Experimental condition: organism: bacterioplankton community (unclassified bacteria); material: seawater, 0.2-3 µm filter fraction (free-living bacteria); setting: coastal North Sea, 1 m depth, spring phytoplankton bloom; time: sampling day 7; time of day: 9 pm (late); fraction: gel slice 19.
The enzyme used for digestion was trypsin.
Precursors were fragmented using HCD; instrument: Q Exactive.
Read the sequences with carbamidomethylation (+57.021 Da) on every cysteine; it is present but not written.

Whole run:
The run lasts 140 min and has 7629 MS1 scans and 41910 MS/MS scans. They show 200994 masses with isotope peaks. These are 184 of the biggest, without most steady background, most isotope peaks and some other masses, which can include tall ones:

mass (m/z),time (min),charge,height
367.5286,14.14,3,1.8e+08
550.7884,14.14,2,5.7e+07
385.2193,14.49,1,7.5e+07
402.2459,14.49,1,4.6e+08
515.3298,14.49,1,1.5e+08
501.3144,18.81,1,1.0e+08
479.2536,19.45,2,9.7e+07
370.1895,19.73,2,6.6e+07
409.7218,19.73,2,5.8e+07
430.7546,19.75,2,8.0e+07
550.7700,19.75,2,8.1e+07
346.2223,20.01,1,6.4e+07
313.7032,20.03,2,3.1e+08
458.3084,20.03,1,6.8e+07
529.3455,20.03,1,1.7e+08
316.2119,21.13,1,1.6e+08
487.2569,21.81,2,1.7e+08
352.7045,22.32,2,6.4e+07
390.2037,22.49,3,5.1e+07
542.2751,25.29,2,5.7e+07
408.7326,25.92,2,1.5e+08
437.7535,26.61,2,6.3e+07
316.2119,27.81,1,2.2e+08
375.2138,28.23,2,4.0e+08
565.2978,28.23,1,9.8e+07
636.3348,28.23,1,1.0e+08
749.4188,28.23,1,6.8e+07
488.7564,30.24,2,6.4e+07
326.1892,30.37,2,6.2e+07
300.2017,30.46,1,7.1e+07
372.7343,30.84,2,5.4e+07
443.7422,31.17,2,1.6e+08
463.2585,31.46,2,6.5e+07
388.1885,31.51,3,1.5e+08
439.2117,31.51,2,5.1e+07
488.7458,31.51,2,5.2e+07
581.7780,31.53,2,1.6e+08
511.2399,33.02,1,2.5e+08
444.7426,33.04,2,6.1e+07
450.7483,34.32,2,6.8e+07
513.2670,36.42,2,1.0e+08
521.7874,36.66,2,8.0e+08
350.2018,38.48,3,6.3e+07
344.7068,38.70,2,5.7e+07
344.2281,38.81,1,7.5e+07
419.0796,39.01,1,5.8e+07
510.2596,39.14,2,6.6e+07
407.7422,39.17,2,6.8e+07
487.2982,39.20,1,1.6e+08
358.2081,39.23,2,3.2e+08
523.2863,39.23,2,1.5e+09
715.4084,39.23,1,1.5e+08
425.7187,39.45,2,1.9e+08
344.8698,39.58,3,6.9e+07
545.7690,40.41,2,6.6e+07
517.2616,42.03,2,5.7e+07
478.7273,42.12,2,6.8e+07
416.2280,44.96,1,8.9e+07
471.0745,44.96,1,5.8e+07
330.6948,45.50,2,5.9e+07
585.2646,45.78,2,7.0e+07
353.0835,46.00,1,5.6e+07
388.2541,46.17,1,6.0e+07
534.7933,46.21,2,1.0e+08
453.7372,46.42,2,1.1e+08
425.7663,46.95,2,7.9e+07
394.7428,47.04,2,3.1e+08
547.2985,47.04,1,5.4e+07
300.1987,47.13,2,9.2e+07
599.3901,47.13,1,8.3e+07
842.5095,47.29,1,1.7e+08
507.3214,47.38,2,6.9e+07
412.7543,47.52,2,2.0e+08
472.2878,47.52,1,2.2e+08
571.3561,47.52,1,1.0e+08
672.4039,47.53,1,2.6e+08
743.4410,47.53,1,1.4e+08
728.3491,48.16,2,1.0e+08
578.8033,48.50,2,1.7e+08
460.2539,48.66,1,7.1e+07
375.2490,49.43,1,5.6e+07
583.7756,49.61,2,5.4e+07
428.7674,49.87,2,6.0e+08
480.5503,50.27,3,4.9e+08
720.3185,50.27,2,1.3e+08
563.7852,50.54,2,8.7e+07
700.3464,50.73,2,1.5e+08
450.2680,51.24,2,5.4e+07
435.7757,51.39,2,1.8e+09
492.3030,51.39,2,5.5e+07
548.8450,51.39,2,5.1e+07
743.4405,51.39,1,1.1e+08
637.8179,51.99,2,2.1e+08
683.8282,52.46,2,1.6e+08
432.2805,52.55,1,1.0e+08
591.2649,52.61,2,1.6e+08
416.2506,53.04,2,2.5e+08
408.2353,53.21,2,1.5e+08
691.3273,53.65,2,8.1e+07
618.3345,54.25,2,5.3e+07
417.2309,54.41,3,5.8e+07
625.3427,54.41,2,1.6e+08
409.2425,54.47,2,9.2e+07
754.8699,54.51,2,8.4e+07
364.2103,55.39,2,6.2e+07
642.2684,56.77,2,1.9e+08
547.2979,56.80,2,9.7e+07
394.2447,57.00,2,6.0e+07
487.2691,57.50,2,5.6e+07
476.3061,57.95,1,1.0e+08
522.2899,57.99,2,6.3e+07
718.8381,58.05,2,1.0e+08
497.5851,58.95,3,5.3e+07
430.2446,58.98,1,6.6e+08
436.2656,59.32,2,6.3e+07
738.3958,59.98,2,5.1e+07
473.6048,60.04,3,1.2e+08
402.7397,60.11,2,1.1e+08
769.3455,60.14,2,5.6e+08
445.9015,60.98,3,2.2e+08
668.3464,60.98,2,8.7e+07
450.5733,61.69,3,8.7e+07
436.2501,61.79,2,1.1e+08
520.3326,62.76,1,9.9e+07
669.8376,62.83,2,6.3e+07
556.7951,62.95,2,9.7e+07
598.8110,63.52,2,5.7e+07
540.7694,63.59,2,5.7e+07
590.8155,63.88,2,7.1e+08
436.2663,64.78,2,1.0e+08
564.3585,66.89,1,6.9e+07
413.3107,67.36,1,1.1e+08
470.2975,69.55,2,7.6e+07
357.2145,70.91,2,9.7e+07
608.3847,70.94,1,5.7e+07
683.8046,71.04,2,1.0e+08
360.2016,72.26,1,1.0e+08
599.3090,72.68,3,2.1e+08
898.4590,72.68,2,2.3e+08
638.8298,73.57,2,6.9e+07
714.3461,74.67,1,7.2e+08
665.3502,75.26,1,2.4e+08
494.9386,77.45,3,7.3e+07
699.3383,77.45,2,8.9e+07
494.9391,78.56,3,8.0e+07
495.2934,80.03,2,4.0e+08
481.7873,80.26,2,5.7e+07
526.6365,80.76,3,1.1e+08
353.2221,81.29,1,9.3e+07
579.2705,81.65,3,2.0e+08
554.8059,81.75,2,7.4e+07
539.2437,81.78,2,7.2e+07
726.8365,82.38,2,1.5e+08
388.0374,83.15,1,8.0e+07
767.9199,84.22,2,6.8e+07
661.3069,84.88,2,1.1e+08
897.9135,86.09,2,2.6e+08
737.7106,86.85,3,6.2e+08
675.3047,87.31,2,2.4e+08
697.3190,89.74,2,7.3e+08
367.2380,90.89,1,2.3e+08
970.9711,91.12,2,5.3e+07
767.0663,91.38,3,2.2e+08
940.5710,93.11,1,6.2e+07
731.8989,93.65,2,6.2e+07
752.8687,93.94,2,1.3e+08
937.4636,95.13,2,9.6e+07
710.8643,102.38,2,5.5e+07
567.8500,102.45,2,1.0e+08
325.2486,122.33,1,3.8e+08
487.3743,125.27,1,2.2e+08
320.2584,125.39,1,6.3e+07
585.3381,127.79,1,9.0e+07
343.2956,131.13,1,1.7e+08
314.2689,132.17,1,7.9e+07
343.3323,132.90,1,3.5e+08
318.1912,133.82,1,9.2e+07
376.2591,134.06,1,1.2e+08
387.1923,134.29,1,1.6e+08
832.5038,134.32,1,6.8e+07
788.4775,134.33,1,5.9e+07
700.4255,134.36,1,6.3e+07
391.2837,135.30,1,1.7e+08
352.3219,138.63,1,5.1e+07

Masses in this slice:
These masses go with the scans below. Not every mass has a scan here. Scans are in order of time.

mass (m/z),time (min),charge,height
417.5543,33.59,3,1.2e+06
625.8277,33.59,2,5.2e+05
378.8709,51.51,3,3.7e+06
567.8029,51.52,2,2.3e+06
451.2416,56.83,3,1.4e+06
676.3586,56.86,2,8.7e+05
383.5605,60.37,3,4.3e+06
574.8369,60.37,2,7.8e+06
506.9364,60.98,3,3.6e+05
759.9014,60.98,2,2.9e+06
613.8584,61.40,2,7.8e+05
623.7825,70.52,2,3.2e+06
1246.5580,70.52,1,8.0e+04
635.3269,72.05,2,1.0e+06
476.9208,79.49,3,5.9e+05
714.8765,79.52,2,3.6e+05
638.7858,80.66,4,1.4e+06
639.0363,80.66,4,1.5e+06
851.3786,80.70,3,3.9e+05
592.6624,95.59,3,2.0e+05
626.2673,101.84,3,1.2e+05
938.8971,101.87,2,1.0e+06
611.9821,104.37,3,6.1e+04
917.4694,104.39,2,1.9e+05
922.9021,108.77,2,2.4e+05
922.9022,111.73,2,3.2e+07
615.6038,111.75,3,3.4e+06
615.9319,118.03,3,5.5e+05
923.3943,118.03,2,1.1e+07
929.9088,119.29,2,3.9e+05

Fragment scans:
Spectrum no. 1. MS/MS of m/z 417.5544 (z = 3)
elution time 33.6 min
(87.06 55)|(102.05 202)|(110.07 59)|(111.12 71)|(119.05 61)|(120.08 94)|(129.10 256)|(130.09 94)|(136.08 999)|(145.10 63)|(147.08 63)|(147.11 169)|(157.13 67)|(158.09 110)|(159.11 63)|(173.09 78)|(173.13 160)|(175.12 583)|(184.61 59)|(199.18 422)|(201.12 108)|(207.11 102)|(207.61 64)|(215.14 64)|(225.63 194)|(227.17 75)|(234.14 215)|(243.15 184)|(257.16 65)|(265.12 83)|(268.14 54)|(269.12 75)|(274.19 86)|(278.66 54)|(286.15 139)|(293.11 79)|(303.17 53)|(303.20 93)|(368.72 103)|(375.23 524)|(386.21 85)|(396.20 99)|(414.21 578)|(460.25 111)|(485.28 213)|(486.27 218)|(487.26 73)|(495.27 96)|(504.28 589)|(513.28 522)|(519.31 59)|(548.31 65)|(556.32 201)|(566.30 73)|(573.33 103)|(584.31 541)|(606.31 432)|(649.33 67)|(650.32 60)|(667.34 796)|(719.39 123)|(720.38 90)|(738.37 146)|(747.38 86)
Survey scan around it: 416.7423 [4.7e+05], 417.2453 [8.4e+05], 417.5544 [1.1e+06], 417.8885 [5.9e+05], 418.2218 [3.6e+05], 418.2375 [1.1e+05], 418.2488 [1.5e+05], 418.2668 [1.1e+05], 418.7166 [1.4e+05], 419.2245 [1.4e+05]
Candidate sequences:
#1 ERQVAYETVR - 99%
Fragment matches: 175.12 = y1; 274.19 = y2; 375.23 = y3; 504.28 = y4; 667.34 = y5; 738.37 = y6; 286.15 = b2; 414.21 = b3; 207.61 = b3++; 513.28 = b4; 584.31 = b5; 747.38 = b6; 158.09 = y1-NH3; 257.16 = y2-NH3; 486.27 = y4-H2O; 649.33 = y5-H2O; 650.32 = y5-NH3; 268.14 = b2-H2O; 269.12 = b2-NH3; 396.20 = b3-H2O; 495.27 = b4-H2O; 566.30 = b5-H2O; 102.05 = a1; 485.28 = a4; 556.32 = a5; 719.39 = a6; 173.13 = int TV-CO; 201.12 = int TV; 265.12 = int YE-CO; 293.11 = int YE; 136.08 = Imm-Y

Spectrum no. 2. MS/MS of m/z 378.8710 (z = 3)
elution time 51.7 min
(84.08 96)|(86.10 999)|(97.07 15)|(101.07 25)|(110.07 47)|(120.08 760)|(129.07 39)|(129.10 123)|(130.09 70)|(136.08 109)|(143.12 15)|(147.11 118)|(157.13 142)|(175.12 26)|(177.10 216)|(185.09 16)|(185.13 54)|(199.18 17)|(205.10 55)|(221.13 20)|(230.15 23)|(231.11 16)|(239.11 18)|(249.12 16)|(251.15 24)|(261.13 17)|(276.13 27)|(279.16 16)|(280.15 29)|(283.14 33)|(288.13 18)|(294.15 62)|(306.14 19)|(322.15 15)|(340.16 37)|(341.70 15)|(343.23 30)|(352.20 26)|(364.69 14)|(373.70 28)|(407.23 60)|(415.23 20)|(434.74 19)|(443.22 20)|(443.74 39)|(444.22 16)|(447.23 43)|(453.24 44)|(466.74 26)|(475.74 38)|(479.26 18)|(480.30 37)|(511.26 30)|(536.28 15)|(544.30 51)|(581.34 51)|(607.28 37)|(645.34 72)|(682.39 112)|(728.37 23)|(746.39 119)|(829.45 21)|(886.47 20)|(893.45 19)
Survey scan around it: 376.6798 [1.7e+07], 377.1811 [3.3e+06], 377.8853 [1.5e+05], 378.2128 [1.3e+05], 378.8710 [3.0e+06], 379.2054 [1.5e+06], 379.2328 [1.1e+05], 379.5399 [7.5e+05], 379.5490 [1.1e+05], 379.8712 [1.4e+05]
Candidate sequences:
#1 IAGFTTHLM[+15.9949]K - 99%
Fragment matches: 147.11 = y1; 294.15 = y2; 407.23 = y3; 544.30 = y4; 645.34 = y5; 746.39 = y6; 373.70 = y6++; 893.45 = y7; 447.23 = y7++; 475.74 = y8++; 511.26 = y9++; 185.13 = b2; 728.37 = b7; 364.69 = b7++; 129.10 = y1-H2O; 130.09 = y1-NH3; 230.15 = y2-CH4SO; 343.23 = y3-CH4SO; 480.30 = y4-CH4SO; 581.34 = y5-CH4SO; 682.39 = y6-CH4SO; 341.70 = y6-CH4SO++; 415.23 = y7-CH4SO++; 886.47 = y8-CH4SO; 443.74 = y8-CH4SO++; 466.74 = y8-H2O++; 479.26 = y9-CH4SO++; 157.13 = a2; 101.07 = int AG-CO; 129.07 = int AG; 177.10 = int GF-CO; 205.10 = int GF; 221.13 = int FT-CO; 231.11 = int FT-H2O; 239.11 = int TH; 249.12 = int FT; 251.15 = int HL; 261.13 = int LM[+15.9949]; 276.13 = int AGF; 288.13 = int GFT-H2O; 306.14 = int GFT; 322.15 = int TTH-H2O; 340.16 = int TTH; 352.20 = int THL; 453.24 = int TTHL; 84.08 = Imm-K-NH3; 86.10 = Imm-L/I; 110.07 = Imm-H; 120.08 = Imm-F

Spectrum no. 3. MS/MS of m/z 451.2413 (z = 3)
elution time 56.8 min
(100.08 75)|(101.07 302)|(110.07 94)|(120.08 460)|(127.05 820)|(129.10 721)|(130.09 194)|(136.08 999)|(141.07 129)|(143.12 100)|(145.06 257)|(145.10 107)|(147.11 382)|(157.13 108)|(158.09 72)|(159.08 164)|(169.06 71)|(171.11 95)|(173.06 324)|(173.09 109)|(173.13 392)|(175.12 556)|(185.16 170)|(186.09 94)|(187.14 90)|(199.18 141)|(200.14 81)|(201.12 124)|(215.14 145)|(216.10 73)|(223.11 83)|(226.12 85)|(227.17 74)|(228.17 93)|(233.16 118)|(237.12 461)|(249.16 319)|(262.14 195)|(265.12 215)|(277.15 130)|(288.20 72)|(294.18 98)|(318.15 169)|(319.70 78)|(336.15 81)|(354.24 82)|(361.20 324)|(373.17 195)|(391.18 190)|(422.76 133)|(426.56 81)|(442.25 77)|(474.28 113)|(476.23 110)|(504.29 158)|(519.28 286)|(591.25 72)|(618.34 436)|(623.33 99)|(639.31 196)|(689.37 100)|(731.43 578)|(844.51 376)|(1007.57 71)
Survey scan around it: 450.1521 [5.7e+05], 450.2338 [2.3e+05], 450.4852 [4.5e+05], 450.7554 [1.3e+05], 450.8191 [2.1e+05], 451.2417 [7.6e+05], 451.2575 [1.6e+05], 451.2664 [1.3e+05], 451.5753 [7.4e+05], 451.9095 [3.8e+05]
Candidate sequences:
#1 GDATYLIVKEDK - 99%
Fragment matches: 147.11 = y1; 262.14 = y2; 391.18 = y3; 519.28 = y4; 618.34 = y5; 731.43 = y6; 844.51 = y7; 422.76 = y7++; 1007.57 = y8; 504.29 = y8++; 173.06 = b2; 129.10 = y1-H2O; 130.09 = y1-NH3; 373.17 = y3-H2O; 145.06 = a2; 216.10 = a3; 318.15 = int ATY-H2O; 336.15 = int ATY; 136.08 = Imm-Y

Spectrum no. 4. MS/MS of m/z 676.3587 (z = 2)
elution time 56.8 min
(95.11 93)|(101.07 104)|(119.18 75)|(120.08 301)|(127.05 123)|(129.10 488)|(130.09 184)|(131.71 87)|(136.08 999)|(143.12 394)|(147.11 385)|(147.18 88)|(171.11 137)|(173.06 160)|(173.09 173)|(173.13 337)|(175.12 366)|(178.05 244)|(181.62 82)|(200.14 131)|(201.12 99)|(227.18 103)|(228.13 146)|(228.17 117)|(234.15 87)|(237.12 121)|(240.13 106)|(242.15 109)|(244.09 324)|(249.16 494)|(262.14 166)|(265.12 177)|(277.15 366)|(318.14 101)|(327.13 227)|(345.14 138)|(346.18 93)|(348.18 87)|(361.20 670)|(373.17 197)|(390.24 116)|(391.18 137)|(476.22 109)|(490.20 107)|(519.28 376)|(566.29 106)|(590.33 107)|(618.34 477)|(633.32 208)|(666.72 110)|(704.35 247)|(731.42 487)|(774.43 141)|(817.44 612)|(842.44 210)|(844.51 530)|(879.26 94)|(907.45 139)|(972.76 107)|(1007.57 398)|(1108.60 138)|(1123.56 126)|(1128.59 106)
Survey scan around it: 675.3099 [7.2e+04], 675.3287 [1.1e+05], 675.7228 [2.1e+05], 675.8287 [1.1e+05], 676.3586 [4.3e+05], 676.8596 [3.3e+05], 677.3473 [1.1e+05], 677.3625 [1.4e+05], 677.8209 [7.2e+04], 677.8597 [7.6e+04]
The same neutral mass as scan 3, in a different charge state and at about the same time. The peaks in common include scan 3's y1, y2, y3, y4, y5, y6, y7 and y8.
Candidate sequences:
#1 GDATYLIVKEDK - 99%
Fragment matches: 147.11 = y1; 262.14 = y2; 391.18 = y3; 519.28 = y4; 618.34 = y5; 731.42 = y6; 844.51 = y7; 1007.57 = y8; 590.33 = y10++; 173.06 = b2; 244.09 = b3; 345.14 = b4; 129.10 = y1-H2O; 130.09 = y1-NH3; 373.17 = y3-H2O; 327.13 = b4-H2O; 490.20 = b5-H2O; 390.24 = int YLI; 136.08 = Imm-Y

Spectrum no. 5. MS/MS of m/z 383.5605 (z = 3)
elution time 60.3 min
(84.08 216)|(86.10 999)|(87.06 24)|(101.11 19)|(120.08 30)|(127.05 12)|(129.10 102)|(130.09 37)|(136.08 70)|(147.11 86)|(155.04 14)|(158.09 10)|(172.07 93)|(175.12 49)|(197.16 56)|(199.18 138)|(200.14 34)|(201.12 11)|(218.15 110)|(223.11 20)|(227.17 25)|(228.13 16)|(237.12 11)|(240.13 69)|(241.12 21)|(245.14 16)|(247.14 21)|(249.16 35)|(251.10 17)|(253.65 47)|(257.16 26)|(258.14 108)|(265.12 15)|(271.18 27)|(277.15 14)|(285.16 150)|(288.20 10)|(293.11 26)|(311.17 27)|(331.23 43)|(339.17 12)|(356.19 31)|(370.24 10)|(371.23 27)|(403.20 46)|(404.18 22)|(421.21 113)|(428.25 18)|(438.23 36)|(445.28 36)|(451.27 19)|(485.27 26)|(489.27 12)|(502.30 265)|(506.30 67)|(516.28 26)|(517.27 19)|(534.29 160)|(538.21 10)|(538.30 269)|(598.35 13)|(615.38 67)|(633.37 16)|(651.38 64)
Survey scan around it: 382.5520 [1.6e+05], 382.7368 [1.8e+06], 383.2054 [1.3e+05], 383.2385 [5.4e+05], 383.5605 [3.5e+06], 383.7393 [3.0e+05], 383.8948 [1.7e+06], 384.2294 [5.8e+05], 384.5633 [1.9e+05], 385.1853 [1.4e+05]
Candidate sequences:
#1 KEYILGNLAK - 99%
Fragment matches: 147.11 = y1; 218.15 = y2; 331.23 = y3; 445.28 = y4; 502.30 = y5; 615.38 = y6; 258.14 = b2; 421.21 = b3; 534.29 = b4; 129.10 = y1-H2O; 130.09 = y1-NH3; 200.14 = y2-H2O; 201.12 = y2-NH3; 428.25 = y4-NH3; 485.27 = y5-NH3; 598.35 = y6-NH3; 240.13 = b2-H2O; 241.12 = b2-NH3; 403.20 = b3-H2O; 404.18 = b3-NH3; 516.28 = b4-H2O; 101.11 = a1; 506.30 = a4; 172.07 = int GN; 199.18 = int IL-CO; 227.17 = int IL; 228.13 = int NL; 249.16 = int YI-CO; 265.12 = int EY-CO; 277.15 = int YI; 285.16 = int LGN; 293.11 = int EY; 356.19 = int GNLA; 84.08 = Imm-K-NH3; 86.10 = Imm-L/I; 87.06 = Imm-N; 136.08 = Imm-Y

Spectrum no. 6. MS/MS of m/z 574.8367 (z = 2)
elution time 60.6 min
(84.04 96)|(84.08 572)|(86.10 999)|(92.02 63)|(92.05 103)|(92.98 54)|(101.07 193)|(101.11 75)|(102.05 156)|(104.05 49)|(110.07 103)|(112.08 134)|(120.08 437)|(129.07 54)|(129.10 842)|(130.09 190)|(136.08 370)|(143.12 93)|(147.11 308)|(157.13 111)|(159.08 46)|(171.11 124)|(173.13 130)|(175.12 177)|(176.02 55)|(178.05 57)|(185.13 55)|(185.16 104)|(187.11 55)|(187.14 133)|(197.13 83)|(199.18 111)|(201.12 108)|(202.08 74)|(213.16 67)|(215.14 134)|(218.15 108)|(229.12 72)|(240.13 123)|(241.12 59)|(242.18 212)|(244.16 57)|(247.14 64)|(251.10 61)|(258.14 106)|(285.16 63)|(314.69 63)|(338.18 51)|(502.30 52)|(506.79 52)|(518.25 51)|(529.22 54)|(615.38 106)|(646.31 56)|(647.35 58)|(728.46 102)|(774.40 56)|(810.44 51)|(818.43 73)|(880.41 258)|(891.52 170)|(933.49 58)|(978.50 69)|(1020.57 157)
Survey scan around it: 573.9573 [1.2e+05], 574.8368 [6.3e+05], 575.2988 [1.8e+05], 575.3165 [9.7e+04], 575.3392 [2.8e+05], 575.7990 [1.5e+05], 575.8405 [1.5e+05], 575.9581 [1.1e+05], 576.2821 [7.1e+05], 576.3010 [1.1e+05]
Same neutral mass as scan 5, at another charge and at about the same time. Shared peaks include that scan's b2, y1, y2, y5 and y6.
Candidate sequences:
#1 KEYILGNLAK - 99%
Fragment matches: 147.11 = y1; 218.15 = y2; 502.30 = y5; 615.38 = y6; 728.46 = y7; 891.52 = y8; 1020.57 = y9; 258.14 = b2; 818.43 = b7; 129.10 = y1-H2O; 130.09 = y1-NH3; 201.12 = y2-NH3; 240.13 = b2-H2O; 241.12 = b2-NH3; 101.11 = a1; 285.16 = int LGN; 84.04 = Imm-E-H2O; 84.08 = Imm-K-NH3; 86.10 = Imm-L/I; 102.05 = Imm-E; 136.08 = Imm-Y

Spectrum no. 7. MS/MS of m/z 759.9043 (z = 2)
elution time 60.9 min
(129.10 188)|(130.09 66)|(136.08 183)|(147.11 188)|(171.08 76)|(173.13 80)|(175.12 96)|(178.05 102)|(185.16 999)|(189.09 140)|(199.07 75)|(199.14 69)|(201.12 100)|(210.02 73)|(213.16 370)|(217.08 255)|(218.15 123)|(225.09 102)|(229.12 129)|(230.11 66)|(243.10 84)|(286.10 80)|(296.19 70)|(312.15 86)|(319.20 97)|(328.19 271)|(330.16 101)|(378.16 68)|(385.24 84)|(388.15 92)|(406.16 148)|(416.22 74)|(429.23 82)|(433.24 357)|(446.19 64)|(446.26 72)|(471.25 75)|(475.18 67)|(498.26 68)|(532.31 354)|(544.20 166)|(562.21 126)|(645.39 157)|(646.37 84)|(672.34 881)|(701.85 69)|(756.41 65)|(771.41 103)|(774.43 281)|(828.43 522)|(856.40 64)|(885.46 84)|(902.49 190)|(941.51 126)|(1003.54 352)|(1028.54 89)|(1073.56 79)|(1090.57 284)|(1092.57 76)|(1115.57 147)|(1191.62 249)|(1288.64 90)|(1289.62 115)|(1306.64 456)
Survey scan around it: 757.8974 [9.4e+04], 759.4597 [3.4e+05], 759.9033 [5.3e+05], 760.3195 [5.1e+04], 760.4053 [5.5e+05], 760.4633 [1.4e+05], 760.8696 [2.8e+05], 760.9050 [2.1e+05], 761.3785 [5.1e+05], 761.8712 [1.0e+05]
Candidate sequences:
#1 VLDTSTQEIVNTAK - 99%
Fragment matches: 147.11 = y1; 218.15 = y2; 319.20 = y3; 433.24 = y4; 532.31 = y5; 645.39 = y6; 774.43 = y7; 902.49 = y8; 1003.54 = y9; 1090.57 = y10; 1191.62 = y11; 1306.64 = y12; 213.16 = b2; 328.19 = b3; 429.23 = b4; 129.10 = y1-H2O; 130.09 = y1-NH3; 201.12 = y2-NH3; 416.22 = y4-NH3; 756.41 = y7-H2O; 885.46 = y8-NH3; 1288.64 = y12-H2O; 1289.62 = y12-NH3; 701.85 = y13-NH3++; 498.26 = b5-H2O; 856.40 = b8-H2O; 185.16 = a2; 171.08 = int TS-H2O; 189.09 = int TS; 199.07 = int DT-H2O; 217.08 = int DT; 229.12 = int LD; 230.11 = int TQ; 312.15 = int LDT-H2O; 330.16 = int LDT; 446.19 = int STQE

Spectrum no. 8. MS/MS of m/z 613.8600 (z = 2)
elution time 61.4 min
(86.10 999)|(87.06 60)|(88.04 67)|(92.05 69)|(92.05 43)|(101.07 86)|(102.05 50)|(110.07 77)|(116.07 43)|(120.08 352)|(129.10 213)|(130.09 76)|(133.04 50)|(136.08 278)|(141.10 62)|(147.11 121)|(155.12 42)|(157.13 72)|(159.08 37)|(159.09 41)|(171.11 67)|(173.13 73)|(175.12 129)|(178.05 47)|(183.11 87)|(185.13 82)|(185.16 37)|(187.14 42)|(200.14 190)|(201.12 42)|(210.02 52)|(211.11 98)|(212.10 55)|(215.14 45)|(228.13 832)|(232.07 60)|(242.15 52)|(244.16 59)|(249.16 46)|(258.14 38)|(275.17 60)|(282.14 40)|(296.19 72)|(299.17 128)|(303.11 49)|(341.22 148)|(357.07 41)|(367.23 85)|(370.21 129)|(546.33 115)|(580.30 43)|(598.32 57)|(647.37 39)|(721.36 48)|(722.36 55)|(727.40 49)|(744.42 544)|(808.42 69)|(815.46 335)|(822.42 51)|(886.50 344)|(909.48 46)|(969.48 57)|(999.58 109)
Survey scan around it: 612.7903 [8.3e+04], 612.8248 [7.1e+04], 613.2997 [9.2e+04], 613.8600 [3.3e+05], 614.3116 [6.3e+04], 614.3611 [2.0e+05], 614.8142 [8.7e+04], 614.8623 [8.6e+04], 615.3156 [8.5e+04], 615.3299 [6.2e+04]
Candidate sequences:
#1 INIAAPTTGLQK - 98%
Fragment matches: 147.11 = y1; 275.17 = y2; 546.33 = y5; 647.37 = y6; 744.42 = y7; 815.46 = y8; 886.50 = y9; 999.58 = y10; 228.13 = b2; 341.22 = b3; 129.10 = y1-H2O; 130.09 = y1-NH3; 258.14 = y2-NH3; 727.40 = y7-NH3; 211.11 = b2-NH3; 200.14 = a2; 157.13 = int IA-CO; 159.08 = int TG; 171.11 = int GL; 185.13 = int IA; 242.15 = int LQ; 299.17 = int NIA; 370.21 = int NIAA; 598.32 = int PTTGLQ; 86.10 = Imm-L/I; 87.06 = Imm-N; 101.07 = Imm-Q

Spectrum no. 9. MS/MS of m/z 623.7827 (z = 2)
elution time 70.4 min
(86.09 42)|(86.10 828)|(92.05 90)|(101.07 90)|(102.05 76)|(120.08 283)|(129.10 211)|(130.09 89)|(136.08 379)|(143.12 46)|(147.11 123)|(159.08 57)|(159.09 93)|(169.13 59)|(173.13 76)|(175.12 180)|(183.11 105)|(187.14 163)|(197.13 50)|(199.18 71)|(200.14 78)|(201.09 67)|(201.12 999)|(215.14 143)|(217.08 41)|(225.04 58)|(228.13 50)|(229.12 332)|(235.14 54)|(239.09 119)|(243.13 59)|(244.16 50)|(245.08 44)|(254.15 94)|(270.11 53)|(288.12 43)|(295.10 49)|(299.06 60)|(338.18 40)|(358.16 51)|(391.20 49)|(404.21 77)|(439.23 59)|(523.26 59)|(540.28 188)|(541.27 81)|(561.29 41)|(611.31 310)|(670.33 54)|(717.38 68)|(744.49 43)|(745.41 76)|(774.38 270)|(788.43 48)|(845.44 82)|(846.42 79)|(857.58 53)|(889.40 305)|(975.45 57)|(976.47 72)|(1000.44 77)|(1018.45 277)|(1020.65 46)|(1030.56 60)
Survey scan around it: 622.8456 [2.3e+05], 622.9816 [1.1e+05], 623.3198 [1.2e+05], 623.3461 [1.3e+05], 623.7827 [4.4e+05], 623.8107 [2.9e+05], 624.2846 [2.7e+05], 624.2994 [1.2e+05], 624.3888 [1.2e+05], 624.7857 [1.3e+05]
Candidate sequences:
#1 DLEDYATTYR - 99%
Fragment matches: 175.12 = y1; 338.18 = y2; 439.23 = y3; 540.28 = y4; 611.31 = y5; 774.38 = y6; 889.40 = y7; 1018.45 = y8; 229.12 = b2; 358.16 = b3; 523.26 = y4-NH3; 1000.44 = y8-H2O; 201.12 = a2; 215.14 = int LE-CO; 217.08 = int ED-CO; 243.13 = int LE; 245.08 = int ED; 86.10 = Imm-L/I; 102.05 = Imm-E; 136.08 = Imm-Y

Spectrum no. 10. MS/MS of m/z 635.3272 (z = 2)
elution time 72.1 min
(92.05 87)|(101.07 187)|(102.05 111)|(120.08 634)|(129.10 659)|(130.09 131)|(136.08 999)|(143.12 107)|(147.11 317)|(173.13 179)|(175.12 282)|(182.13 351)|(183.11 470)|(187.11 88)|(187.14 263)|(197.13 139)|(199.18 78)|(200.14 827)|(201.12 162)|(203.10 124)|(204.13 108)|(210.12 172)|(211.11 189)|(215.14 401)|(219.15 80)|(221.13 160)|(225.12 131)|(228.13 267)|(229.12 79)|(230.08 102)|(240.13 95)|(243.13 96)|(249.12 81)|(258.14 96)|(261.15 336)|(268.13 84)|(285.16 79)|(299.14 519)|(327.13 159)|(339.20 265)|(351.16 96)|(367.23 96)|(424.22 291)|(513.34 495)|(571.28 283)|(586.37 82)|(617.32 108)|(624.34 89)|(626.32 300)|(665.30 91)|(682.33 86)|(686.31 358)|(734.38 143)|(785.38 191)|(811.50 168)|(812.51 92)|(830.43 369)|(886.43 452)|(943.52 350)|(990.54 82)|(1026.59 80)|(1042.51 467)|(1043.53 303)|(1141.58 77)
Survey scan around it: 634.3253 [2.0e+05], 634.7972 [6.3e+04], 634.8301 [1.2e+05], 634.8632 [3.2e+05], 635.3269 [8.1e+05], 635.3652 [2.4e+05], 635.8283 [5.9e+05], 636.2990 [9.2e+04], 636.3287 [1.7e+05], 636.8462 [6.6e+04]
Candidate sequences:
#1 QVGVTVDFYGGK - 99%
Fragment matches: 147.11 = y1; 204.13 = y2; 261.15 = y3; 424.22 = y4; 571.28 = y5; 686.31 = y6; 785.38 = y7; 886.43 = y8; 1042.51 = y10; 1141.58 = y11; 228.13 = b2; 285.16 = b3; 129.10 = y1-H2O; 130.09 = y1-NH3; 187.11 = y2-NH3; 210.12 = b2-H2O; 211.11 = b2-NH3; 268.13 = b3-NH3; 682.33 = b7-NH3; 101.07 = a1; 200.14 = a2; 626.32 = p-H2O++; 173.13 = int VT-CO; 183.11 = int VT-H2O; 201.12 = int VT; 240.13 = int GVT-H2O; 258.14 = int GVT; 120.08 = Imm-F; 136.08 = Imm-Y

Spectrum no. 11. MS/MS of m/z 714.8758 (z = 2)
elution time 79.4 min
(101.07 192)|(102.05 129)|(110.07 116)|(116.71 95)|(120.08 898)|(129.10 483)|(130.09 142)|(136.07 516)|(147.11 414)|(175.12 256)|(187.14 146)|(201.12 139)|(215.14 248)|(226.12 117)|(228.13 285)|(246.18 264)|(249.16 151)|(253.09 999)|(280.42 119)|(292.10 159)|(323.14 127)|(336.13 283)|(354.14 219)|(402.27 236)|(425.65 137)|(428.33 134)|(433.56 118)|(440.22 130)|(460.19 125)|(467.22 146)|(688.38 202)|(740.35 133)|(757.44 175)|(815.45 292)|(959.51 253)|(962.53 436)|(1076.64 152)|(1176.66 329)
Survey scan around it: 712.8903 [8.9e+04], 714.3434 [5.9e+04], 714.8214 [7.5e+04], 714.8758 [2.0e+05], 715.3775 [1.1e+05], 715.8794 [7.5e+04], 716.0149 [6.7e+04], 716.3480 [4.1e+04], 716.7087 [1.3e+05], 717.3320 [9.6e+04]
Candidate sequences:
#1 DHTLFALNDGVVK - 99%
Fragment matches: 147.11 = y1; 246.18 = y2; 402.27 = y4; 962.53 = y9; 1176.66 = y11; 253.09 = b2; 354.14 = b3; 467.22 = b4; 129.10 = y1-H2O; 130.09 = y1-NH3; 336.13 = b3-H2O; 187.14 = int TL-CO; 215.14 = int TL; 228.13 = int LN; 110.07 = Imm-H; 120.08 = Imm-F

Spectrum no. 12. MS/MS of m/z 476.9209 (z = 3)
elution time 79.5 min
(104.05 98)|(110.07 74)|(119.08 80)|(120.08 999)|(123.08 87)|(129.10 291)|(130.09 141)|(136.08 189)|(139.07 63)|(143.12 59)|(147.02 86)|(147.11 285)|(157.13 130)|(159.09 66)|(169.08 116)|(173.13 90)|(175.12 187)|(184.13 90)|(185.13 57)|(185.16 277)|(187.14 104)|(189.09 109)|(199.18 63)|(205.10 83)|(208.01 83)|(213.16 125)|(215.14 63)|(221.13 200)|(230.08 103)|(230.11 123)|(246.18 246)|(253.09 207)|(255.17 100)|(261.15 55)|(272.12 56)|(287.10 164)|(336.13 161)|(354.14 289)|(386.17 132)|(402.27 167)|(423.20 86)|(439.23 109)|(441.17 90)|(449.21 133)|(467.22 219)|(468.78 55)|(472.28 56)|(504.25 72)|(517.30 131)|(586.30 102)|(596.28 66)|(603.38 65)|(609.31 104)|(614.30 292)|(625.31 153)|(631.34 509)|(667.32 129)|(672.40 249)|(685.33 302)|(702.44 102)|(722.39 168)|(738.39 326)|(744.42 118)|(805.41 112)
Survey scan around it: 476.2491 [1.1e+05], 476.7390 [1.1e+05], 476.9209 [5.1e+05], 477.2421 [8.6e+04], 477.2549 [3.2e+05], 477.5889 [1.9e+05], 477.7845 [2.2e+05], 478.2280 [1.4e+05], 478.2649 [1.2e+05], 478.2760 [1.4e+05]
Same neutral mass as scan 11, at another charge and at about the same time. Recurring here: scan 11's b2, b3, b4, y1, y2 and y4.
Candidate sequences:
#1 DHTLFALNDGVVK - 99%
Fragment matches: 147.11 = y1; 246.18 = y2; 173.13 = y3++; 402.27 = y4; 517.30 = y5; 631.34 = y6; 744.42 = y7; 253.09 = b2; 354.14 = b3; 467.22 = b4; 614.30 = b5; 685.33 = b6; 129.10 = y1-H2O; 130.09 = y1-NH3; 336.13 = b3-H2O; 449.21 = b4-H2O; 596.28 = b5-H2O; 667.32 = b6-H2O; 439.23 = a4; 586.30 = a5; 157.13 = int AL-CO; 185.13 = int AL; 187.14 = int TL-CO; 215.14 = int TL; 230.08 = int ND; 272.12 = int DGV; 287.10 = int NDG; 386.17 = int NDGV; 110.07 = Imm-H; 120.08 = Imm-F

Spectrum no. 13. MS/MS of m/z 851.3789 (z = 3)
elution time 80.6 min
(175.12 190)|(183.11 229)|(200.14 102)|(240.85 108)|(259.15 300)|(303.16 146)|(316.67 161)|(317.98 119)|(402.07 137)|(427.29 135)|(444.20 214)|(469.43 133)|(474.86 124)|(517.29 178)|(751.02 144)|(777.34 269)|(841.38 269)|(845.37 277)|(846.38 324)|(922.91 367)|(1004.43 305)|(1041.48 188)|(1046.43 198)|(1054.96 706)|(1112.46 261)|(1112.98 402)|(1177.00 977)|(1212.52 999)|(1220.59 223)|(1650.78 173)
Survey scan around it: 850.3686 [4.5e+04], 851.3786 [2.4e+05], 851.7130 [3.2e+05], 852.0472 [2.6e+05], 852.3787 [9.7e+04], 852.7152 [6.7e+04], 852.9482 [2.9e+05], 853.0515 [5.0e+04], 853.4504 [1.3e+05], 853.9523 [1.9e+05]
Candidate sequences:
#1 KAEDTYYQANNWASYDDWRR - 99%
Fragment matches: 175.12 = y1; 517.29 = y3; 259.15 = y3++; 316.67 = y4++; 777.34 = y12++; 841.38 = y13++; 922.91 = y14++; 1004.43 = y15++; 1054.96 = y16++; 1112.46 = y17++; 1177.00 = y18++; 1212.52 = y19++; 200.14 = b2; 444.20 = b4; 1046.43 = y16-NH3++; 183.11 = b2-NH3; 845.37 = p-H2O+++

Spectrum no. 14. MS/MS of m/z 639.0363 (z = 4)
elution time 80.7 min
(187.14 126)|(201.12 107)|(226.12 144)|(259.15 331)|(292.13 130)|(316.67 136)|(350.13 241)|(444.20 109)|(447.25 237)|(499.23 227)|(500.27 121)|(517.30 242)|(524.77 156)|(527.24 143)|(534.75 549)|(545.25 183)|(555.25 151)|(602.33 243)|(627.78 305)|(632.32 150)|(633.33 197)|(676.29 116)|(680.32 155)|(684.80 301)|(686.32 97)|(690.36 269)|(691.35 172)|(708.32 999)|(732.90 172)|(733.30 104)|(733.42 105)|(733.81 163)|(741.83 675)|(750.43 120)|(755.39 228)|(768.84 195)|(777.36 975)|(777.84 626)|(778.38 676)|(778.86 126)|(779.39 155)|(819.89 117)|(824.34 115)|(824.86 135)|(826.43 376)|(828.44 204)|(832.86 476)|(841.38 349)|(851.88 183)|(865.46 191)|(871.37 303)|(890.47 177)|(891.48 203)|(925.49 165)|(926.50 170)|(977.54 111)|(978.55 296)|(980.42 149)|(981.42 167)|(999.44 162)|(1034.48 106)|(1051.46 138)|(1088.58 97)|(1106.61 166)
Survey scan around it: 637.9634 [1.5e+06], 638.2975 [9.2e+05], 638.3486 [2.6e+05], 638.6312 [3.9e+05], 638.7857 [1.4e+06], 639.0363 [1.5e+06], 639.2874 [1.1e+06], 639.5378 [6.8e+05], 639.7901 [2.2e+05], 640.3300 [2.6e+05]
Candidate sequences:
#1 KAEDTYYQANNWASYDDWRR at M+1 - 99%
Fragment matches: 517.30 = y3; 259.15 = y3++; 632.32 = y4; 316.67 = y4++; 499.23 = y7++; 534.75 = y8++; 627.78 = y9++; 684.80 = y10++; 741.83 = y11++; 841.38 = y13++; 444.20 = b4; 545.25 = b5; 708.32 = b6; 871.37 = b7; 999.44 = b8; 500.27 = y3-NH3; 980.42 = y7-NH3; 1051.46 = y8-NH3; 676.29 = y10-NH3++; 733.30 = y11-NH3++; 768.84 = y12-NH3++; 832.86 = y13-NH3++; 527.24 = b5-H2O; 981.42 = b8-H2O; 733.81 = b12-H2O++; 680.32 = a6; 292.13 = int YQ; 633.33 = y4 M+1

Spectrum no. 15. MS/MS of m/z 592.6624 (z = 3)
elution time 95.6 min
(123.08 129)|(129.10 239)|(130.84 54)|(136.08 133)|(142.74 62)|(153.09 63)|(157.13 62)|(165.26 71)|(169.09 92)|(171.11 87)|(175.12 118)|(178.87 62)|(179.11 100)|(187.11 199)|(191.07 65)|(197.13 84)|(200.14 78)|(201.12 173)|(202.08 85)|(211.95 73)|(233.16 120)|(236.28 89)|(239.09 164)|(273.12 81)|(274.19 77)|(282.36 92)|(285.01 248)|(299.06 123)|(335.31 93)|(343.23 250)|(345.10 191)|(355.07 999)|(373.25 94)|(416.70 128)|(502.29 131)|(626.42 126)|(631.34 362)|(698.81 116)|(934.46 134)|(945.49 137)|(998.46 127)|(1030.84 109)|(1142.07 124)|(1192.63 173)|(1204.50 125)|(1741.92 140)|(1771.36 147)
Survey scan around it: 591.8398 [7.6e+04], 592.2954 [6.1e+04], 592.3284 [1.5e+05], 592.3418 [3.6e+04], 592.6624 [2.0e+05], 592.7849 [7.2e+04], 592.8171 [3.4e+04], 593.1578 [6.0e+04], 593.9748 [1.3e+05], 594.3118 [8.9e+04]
Candidate sequences:
#1 IGDGKIFVSNIEEVVR at M+1 - 90%
Fragment matches: 175.12 = y1; 274.19 = y2; 373.25 = y3; 502.29 = y4; 631.34 = y5; 945.49 = y8; 171.11 = b2

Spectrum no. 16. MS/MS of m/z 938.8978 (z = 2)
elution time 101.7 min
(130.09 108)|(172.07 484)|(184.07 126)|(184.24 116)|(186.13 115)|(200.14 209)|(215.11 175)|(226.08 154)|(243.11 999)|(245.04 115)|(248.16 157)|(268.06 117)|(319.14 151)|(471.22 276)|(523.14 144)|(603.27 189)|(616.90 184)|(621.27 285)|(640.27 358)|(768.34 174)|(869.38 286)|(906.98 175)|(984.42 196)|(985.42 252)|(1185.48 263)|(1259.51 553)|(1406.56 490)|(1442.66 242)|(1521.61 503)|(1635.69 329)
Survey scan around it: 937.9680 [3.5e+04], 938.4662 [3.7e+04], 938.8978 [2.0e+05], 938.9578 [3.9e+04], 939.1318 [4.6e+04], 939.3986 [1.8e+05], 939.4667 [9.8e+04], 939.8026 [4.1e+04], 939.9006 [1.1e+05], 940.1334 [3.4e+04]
Candidate sequences:
#1 NGALDFGW[+31.9898]DTFDEETK - 90%
Fragment matches: 248.16 = y2; 621.27 = y5; 768.34 = y6; 869.38 = y7; 984.42 = y8; 1259.51 = y10; 1406.56 = y11; 1521.61 = y12; 172.07 = b2; 243.11 = b3; 471.22 = b5; 130.09 = y1-NH3; 603.27 = y5-H2O; 1185.48 = y9-NH3; 226.08 = b3-NH3; 215.11 = a3

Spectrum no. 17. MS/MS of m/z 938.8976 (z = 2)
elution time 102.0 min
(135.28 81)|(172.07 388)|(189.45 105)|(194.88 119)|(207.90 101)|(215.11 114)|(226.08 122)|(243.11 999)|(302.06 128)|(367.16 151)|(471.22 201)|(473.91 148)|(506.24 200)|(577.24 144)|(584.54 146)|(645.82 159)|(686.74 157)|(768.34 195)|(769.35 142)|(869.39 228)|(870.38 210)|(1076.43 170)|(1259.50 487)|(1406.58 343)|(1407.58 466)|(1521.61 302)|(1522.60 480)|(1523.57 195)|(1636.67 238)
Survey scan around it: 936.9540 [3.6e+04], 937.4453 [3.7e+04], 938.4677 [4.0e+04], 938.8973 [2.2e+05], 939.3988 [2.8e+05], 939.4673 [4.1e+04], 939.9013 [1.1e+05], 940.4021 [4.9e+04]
The same precursor as scan 16 and at about the same time. Recurring here: that scan's b2, b3, b5, y6, y7, y10, y11 and y12.
Candidate sequences:
#1 NGALDFGW[+31.9898]DTFDEETK - 85%
Fragment matches: 506.24 = y4; 768.34 = y6; 869.39 = y7; 1259.50 = y10; 1406.58 = y11; 1521.61 = y12; 172.07 = b2; 243.11 = b3; 471.22 = b5; 226.08 = b3-NH3; 215.11 = a3; 1407.58 = y11 M+1

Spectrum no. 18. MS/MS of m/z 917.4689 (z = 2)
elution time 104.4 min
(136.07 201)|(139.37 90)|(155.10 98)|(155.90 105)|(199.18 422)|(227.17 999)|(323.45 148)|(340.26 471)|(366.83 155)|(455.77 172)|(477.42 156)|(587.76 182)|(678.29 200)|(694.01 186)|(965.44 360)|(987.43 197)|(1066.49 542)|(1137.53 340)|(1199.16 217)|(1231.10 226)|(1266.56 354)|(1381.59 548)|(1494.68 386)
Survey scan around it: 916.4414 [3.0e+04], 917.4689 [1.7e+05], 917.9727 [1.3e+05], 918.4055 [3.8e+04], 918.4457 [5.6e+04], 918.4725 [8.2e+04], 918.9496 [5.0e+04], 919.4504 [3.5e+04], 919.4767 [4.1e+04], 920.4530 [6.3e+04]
Candidate sequences:
#1 ILLLDEATSSLDAESEK - 99%
Fragment matches: 678.29 = y6; 965.44 = y9; 1066.49 = y10; 1137.53 = y11; 1266.56 = y12; 1381.59 = y13; 1494.68 = y14; 227.17 = b2; 340.26 = b3; 199.18 = a2

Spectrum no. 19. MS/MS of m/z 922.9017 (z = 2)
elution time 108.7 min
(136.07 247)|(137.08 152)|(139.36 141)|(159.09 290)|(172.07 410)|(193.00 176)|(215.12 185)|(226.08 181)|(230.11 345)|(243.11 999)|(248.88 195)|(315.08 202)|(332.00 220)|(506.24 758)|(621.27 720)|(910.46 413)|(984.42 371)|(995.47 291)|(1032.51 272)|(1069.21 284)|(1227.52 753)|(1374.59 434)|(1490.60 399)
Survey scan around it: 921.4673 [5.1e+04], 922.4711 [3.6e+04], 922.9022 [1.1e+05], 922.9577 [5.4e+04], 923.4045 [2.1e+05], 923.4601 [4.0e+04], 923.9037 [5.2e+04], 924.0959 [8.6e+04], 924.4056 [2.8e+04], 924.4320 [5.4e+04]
Compared with scan 17, the neutral mass is about 31.99 Da lighter. Recurring here: that scan's b2, b3 and y4. Shifted by that mass: that scan's y10 to 1227.52, y11 to 1374.59.
Candidate sequences:
#1 NGALDFGWDTFDEETK - 90%
Fragment matches: 506.24 = y4; 621.27 = y5; 984.42 = y8; 1227.52 = y10; 1374.59 = y11; 172.07 = b2; 243.11 = b3; 226.08 = b3-NH3; 215.12 = a3; 159.09 = Imm-W

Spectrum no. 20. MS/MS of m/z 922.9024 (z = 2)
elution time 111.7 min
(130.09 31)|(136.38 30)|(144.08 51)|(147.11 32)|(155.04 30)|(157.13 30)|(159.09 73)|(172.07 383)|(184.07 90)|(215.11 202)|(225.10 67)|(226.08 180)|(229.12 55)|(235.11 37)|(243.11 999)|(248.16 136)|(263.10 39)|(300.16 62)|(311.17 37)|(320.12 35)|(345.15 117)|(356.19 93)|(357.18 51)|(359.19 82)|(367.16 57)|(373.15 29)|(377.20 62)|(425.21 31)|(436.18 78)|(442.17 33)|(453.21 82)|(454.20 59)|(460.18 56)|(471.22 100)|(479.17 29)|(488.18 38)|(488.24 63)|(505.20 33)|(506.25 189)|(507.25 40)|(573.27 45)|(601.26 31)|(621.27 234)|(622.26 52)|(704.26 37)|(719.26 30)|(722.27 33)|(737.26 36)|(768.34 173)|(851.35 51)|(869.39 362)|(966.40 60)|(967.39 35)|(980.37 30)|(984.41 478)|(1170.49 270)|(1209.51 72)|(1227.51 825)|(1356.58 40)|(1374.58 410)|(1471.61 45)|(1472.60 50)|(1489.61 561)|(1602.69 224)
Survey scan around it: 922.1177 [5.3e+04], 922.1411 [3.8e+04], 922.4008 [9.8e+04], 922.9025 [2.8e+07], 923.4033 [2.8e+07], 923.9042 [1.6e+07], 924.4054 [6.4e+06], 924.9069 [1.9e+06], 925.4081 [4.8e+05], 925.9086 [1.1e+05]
Same precursor as scan 19, but 3 min later. Shared peaks include that scan's b2, b3, y5, y8, y10 and y11.
Candidate sequences:
#1 NGALDFGWDTFDEETK - 99%
Fragment matches: 147.11 = y1; 248.16 = y2; 377.20 = y3; 621.27 = y5; 768.34 = y6; 869.39 = y7; 984.41 = y8; 1170.49 = y9; 1227.51 = y10; 1374.58 = y11; 1489.61 = y12; 1602.69 = y13; 172.07 = b2; 243.11 = b3; 356.19 = b4; 471.22 = b5; 130.09 = y1-NH3; 359.19 = y3-H2O; 966.40 = y8-H2O; 967.39 = y8-NH3; 1209.51 = y10-H2O; 1356.58 = y11-H2O; 1471.61 = y12-H2O; 155.04 = b2-NH3; 225.10 = b3-H2O; 226.08 = b3-NH3; 453.21 = b5-H2O; 454.20 = b5-NH3; 601.26 = b6-NH3; 144.08 = a2; 215.11 = a3; 229.12 = int LD; 235.11 = int DF-CO; 263.10 = int DF; 300.16 = int ALD; 320.12 = int DFG; 357.18 = int GALD; 460.18 = int GWDT; 479.17 = int DTFD; 159.09 = Imm-W; 1472.60 = y12-H2O M+1

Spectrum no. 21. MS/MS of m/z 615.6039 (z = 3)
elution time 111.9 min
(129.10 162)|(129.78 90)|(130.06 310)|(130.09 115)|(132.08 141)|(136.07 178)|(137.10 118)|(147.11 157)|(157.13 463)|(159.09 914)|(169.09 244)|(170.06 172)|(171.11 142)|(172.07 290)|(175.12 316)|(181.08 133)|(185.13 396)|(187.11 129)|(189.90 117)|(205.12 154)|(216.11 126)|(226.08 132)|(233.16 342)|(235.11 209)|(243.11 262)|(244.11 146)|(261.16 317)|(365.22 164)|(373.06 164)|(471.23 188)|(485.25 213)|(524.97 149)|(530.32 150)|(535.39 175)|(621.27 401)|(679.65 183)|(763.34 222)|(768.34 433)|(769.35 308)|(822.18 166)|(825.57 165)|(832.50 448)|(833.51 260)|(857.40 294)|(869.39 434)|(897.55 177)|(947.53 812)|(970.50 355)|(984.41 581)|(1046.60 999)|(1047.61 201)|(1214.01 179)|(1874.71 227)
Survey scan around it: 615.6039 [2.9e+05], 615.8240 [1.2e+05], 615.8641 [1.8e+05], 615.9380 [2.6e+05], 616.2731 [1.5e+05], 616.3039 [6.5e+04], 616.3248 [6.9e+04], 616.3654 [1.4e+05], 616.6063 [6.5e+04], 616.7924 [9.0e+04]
The same neutral mass as scan 20, in a different charge state and at about the same time. The peaks in common include scan 20's b2, b3, b5, y1, y5, y6, y7 and y8.
Candidate sequences:
#1 NGALDFGWDTFDEETK - 99%
Fragment matches: 147.11 = y1; 621.27 = y5; 768.34 = y6; 869.39 = y7; 984.41 = y8; 172.07 = b2; 243.11 = b3; 471.23 = b5; 129.10 = y1-H2O; 130.09 = y1-NH3; 226.08 = b3-NH3; 159.09 = Imm-W

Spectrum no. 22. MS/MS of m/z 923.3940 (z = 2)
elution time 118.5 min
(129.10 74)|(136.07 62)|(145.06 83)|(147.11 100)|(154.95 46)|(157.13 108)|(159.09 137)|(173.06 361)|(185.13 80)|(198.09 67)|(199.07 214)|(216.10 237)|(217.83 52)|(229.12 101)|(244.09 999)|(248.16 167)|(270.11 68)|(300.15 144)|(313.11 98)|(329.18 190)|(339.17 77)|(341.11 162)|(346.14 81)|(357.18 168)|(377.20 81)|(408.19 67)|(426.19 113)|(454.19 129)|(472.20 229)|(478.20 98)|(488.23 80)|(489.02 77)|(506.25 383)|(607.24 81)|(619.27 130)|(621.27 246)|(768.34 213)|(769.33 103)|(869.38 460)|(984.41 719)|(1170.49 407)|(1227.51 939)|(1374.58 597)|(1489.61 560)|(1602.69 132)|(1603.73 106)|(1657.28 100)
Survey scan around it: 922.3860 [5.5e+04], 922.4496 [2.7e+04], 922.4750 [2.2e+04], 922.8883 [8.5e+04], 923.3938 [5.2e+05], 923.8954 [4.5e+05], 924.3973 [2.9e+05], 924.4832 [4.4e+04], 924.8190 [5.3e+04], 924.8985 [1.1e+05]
Relative to scan 20, the neutral mass is about 0.98 Da heavier. The peaks in common include that scan's y6, y7, y8, y9, y10, y11, y12 and y13. Shifted by that mass: that scan's b2 to 173.06, b3 to 244.09, b4 to 357.18, b5 to 472.20.
Candidate sequences:
#1 N[+0.9840]GALDFGWDTFDEETK - 98%
Fragment matches: 147.11 = y1; 248.16 = y2; 377.20 = y3; 621.27 = y5; 768.34 = y6; 869.38 = y7; 984.41 = y8; 1170.49 = y9; 1227.51 = y10; 1374.58 = y11; 1489.61 = y12; 1602.69 = y13; 173.06 = b2; 244.09 = b3; 357.18 = b4; 472.20 = b5; 619.27 = b6; 129.10 = y1-H2O; 488.23 = y4-H2O; 339.17 = b4-H2O; 454.19 = b5-H2O; 145.06 = a2; 216.10 = a3; 329.18 = a4; 157.13 = int AL-CO; 185.13 = int AL; 229.12 = int LD; 300.15 = int ALD; 159.09 = Imm-W

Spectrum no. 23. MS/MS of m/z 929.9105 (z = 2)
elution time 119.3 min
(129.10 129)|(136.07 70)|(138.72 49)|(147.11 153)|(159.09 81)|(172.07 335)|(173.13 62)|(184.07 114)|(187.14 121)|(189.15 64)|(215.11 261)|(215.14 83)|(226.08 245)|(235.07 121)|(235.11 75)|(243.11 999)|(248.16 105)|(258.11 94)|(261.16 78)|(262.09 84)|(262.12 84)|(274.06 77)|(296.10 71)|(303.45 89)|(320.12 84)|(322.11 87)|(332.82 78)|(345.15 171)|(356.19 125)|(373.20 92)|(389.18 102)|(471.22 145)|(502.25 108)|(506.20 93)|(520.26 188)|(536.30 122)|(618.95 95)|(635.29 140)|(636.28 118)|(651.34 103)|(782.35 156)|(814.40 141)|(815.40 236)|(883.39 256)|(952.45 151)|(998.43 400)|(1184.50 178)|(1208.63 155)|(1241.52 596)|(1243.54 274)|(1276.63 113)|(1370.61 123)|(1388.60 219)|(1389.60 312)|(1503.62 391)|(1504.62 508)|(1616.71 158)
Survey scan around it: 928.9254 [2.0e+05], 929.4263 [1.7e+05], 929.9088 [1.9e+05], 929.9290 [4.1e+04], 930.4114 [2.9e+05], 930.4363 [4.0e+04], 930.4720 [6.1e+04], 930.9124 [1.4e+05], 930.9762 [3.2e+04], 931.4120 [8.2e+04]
Compared with scan 20, this peptide measures about 14.02 Da heavier. Shared peaks include that scan's b2, b3, b4, b5, y1 and y2. Moved by the same mass: scan 20's y5 to 635.29, y6 to 782.35, y7 to 883.39, y8 to 998.43, y9 to 1184.50.
Candidate sequences:
#1 NGALDFGWDTFDEE[+14.0157]TK - 75%
#2 NGALDFGWDTFDE[+14.0157]ETK - 15%
Fragment matches, assuming the first: 147.11 = y1; 248.16 = y2; 520.26 = y4; 635.29 = y5; 782.35 = y6; 883.39 = y7; 998.43 = y8; 1184.50 = y9; 1241.52 = y10; 1388.60 = y11; 1503.62 = y12; 1616.71 = y13; 172.07 = b2; 243.11 = b3; 356.19 = b4; 471.22 = b5; 129.10 = y1-H2O; 373.20 = y3-H2O; 502.25 = y4-H2O; 1370.61 = y11-H2O; 226.08 = b3-NH3; 215.11 = a3; 320.12 = int DFG; 506.20 = int DFGW; 159.09 = Imm-W; 1389.60 = y11 M+1; 1504.62 = y12 M+1

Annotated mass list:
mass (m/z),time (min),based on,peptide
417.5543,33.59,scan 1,ERQVAYETVR
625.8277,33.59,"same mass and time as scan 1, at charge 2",ERQVAYETVR
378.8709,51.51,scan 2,IAGFTTHLM[+15.9949]K
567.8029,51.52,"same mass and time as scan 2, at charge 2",IAGFTTHLM[+15.9949]K
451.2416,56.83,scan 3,GDATYLIVKEDK
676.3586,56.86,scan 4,GDATYLIVKEDK
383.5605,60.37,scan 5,KEYILGNLAK
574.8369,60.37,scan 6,KEYILGNLAK
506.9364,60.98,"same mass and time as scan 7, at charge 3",VLDTSTQEIVNTAK
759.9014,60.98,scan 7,VLDTSTQEIVNTAK
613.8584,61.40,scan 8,INIAAPTTGLQK
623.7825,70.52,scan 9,DLEDYATTYR
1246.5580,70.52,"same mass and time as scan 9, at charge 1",DLEDYATTYR
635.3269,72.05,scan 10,QVGVTVDFYGGK
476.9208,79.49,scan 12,DHTLFALNDGVVK
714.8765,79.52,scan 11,DHTLFALNDGVVK
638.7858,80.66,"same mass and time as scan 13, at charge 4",KAEDTYYQANNWASYDDWRR
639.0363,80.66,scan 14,KAEDTYYQANNWASYDDWRR at M+1
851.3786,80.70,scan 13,KAEDTYYQANNWASYDDWRR
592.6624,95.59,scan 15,IGDGKIFVSNIEEVVR at M+1
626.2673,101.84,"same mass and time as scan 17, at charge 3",NGALDFGW[+31.9898]DTFDEETK
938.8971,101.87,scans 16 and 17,NGALDFGW[+31.9898]DTFDEETK
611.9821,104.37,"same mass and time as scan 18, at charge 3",ILLLDEATSSLDAESEK
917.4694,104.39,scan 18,ILLLDEATSSLDAESEK
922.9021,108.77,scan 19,NGALDFGWDTFDEETK
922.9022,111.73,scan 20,NGALDFGWDTFDEETK
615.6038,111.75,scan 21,NGALDFGWDTFDEETK
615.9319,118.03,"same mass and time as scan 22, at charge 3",N[+0.9840]GALDFGWDTFDEETK
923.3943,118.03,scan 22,N[+0.9840]GALDFGWDTFDEETK
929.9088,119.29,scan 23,NGALDFGWDTFDEE[+14.0157]TK (site uncertain)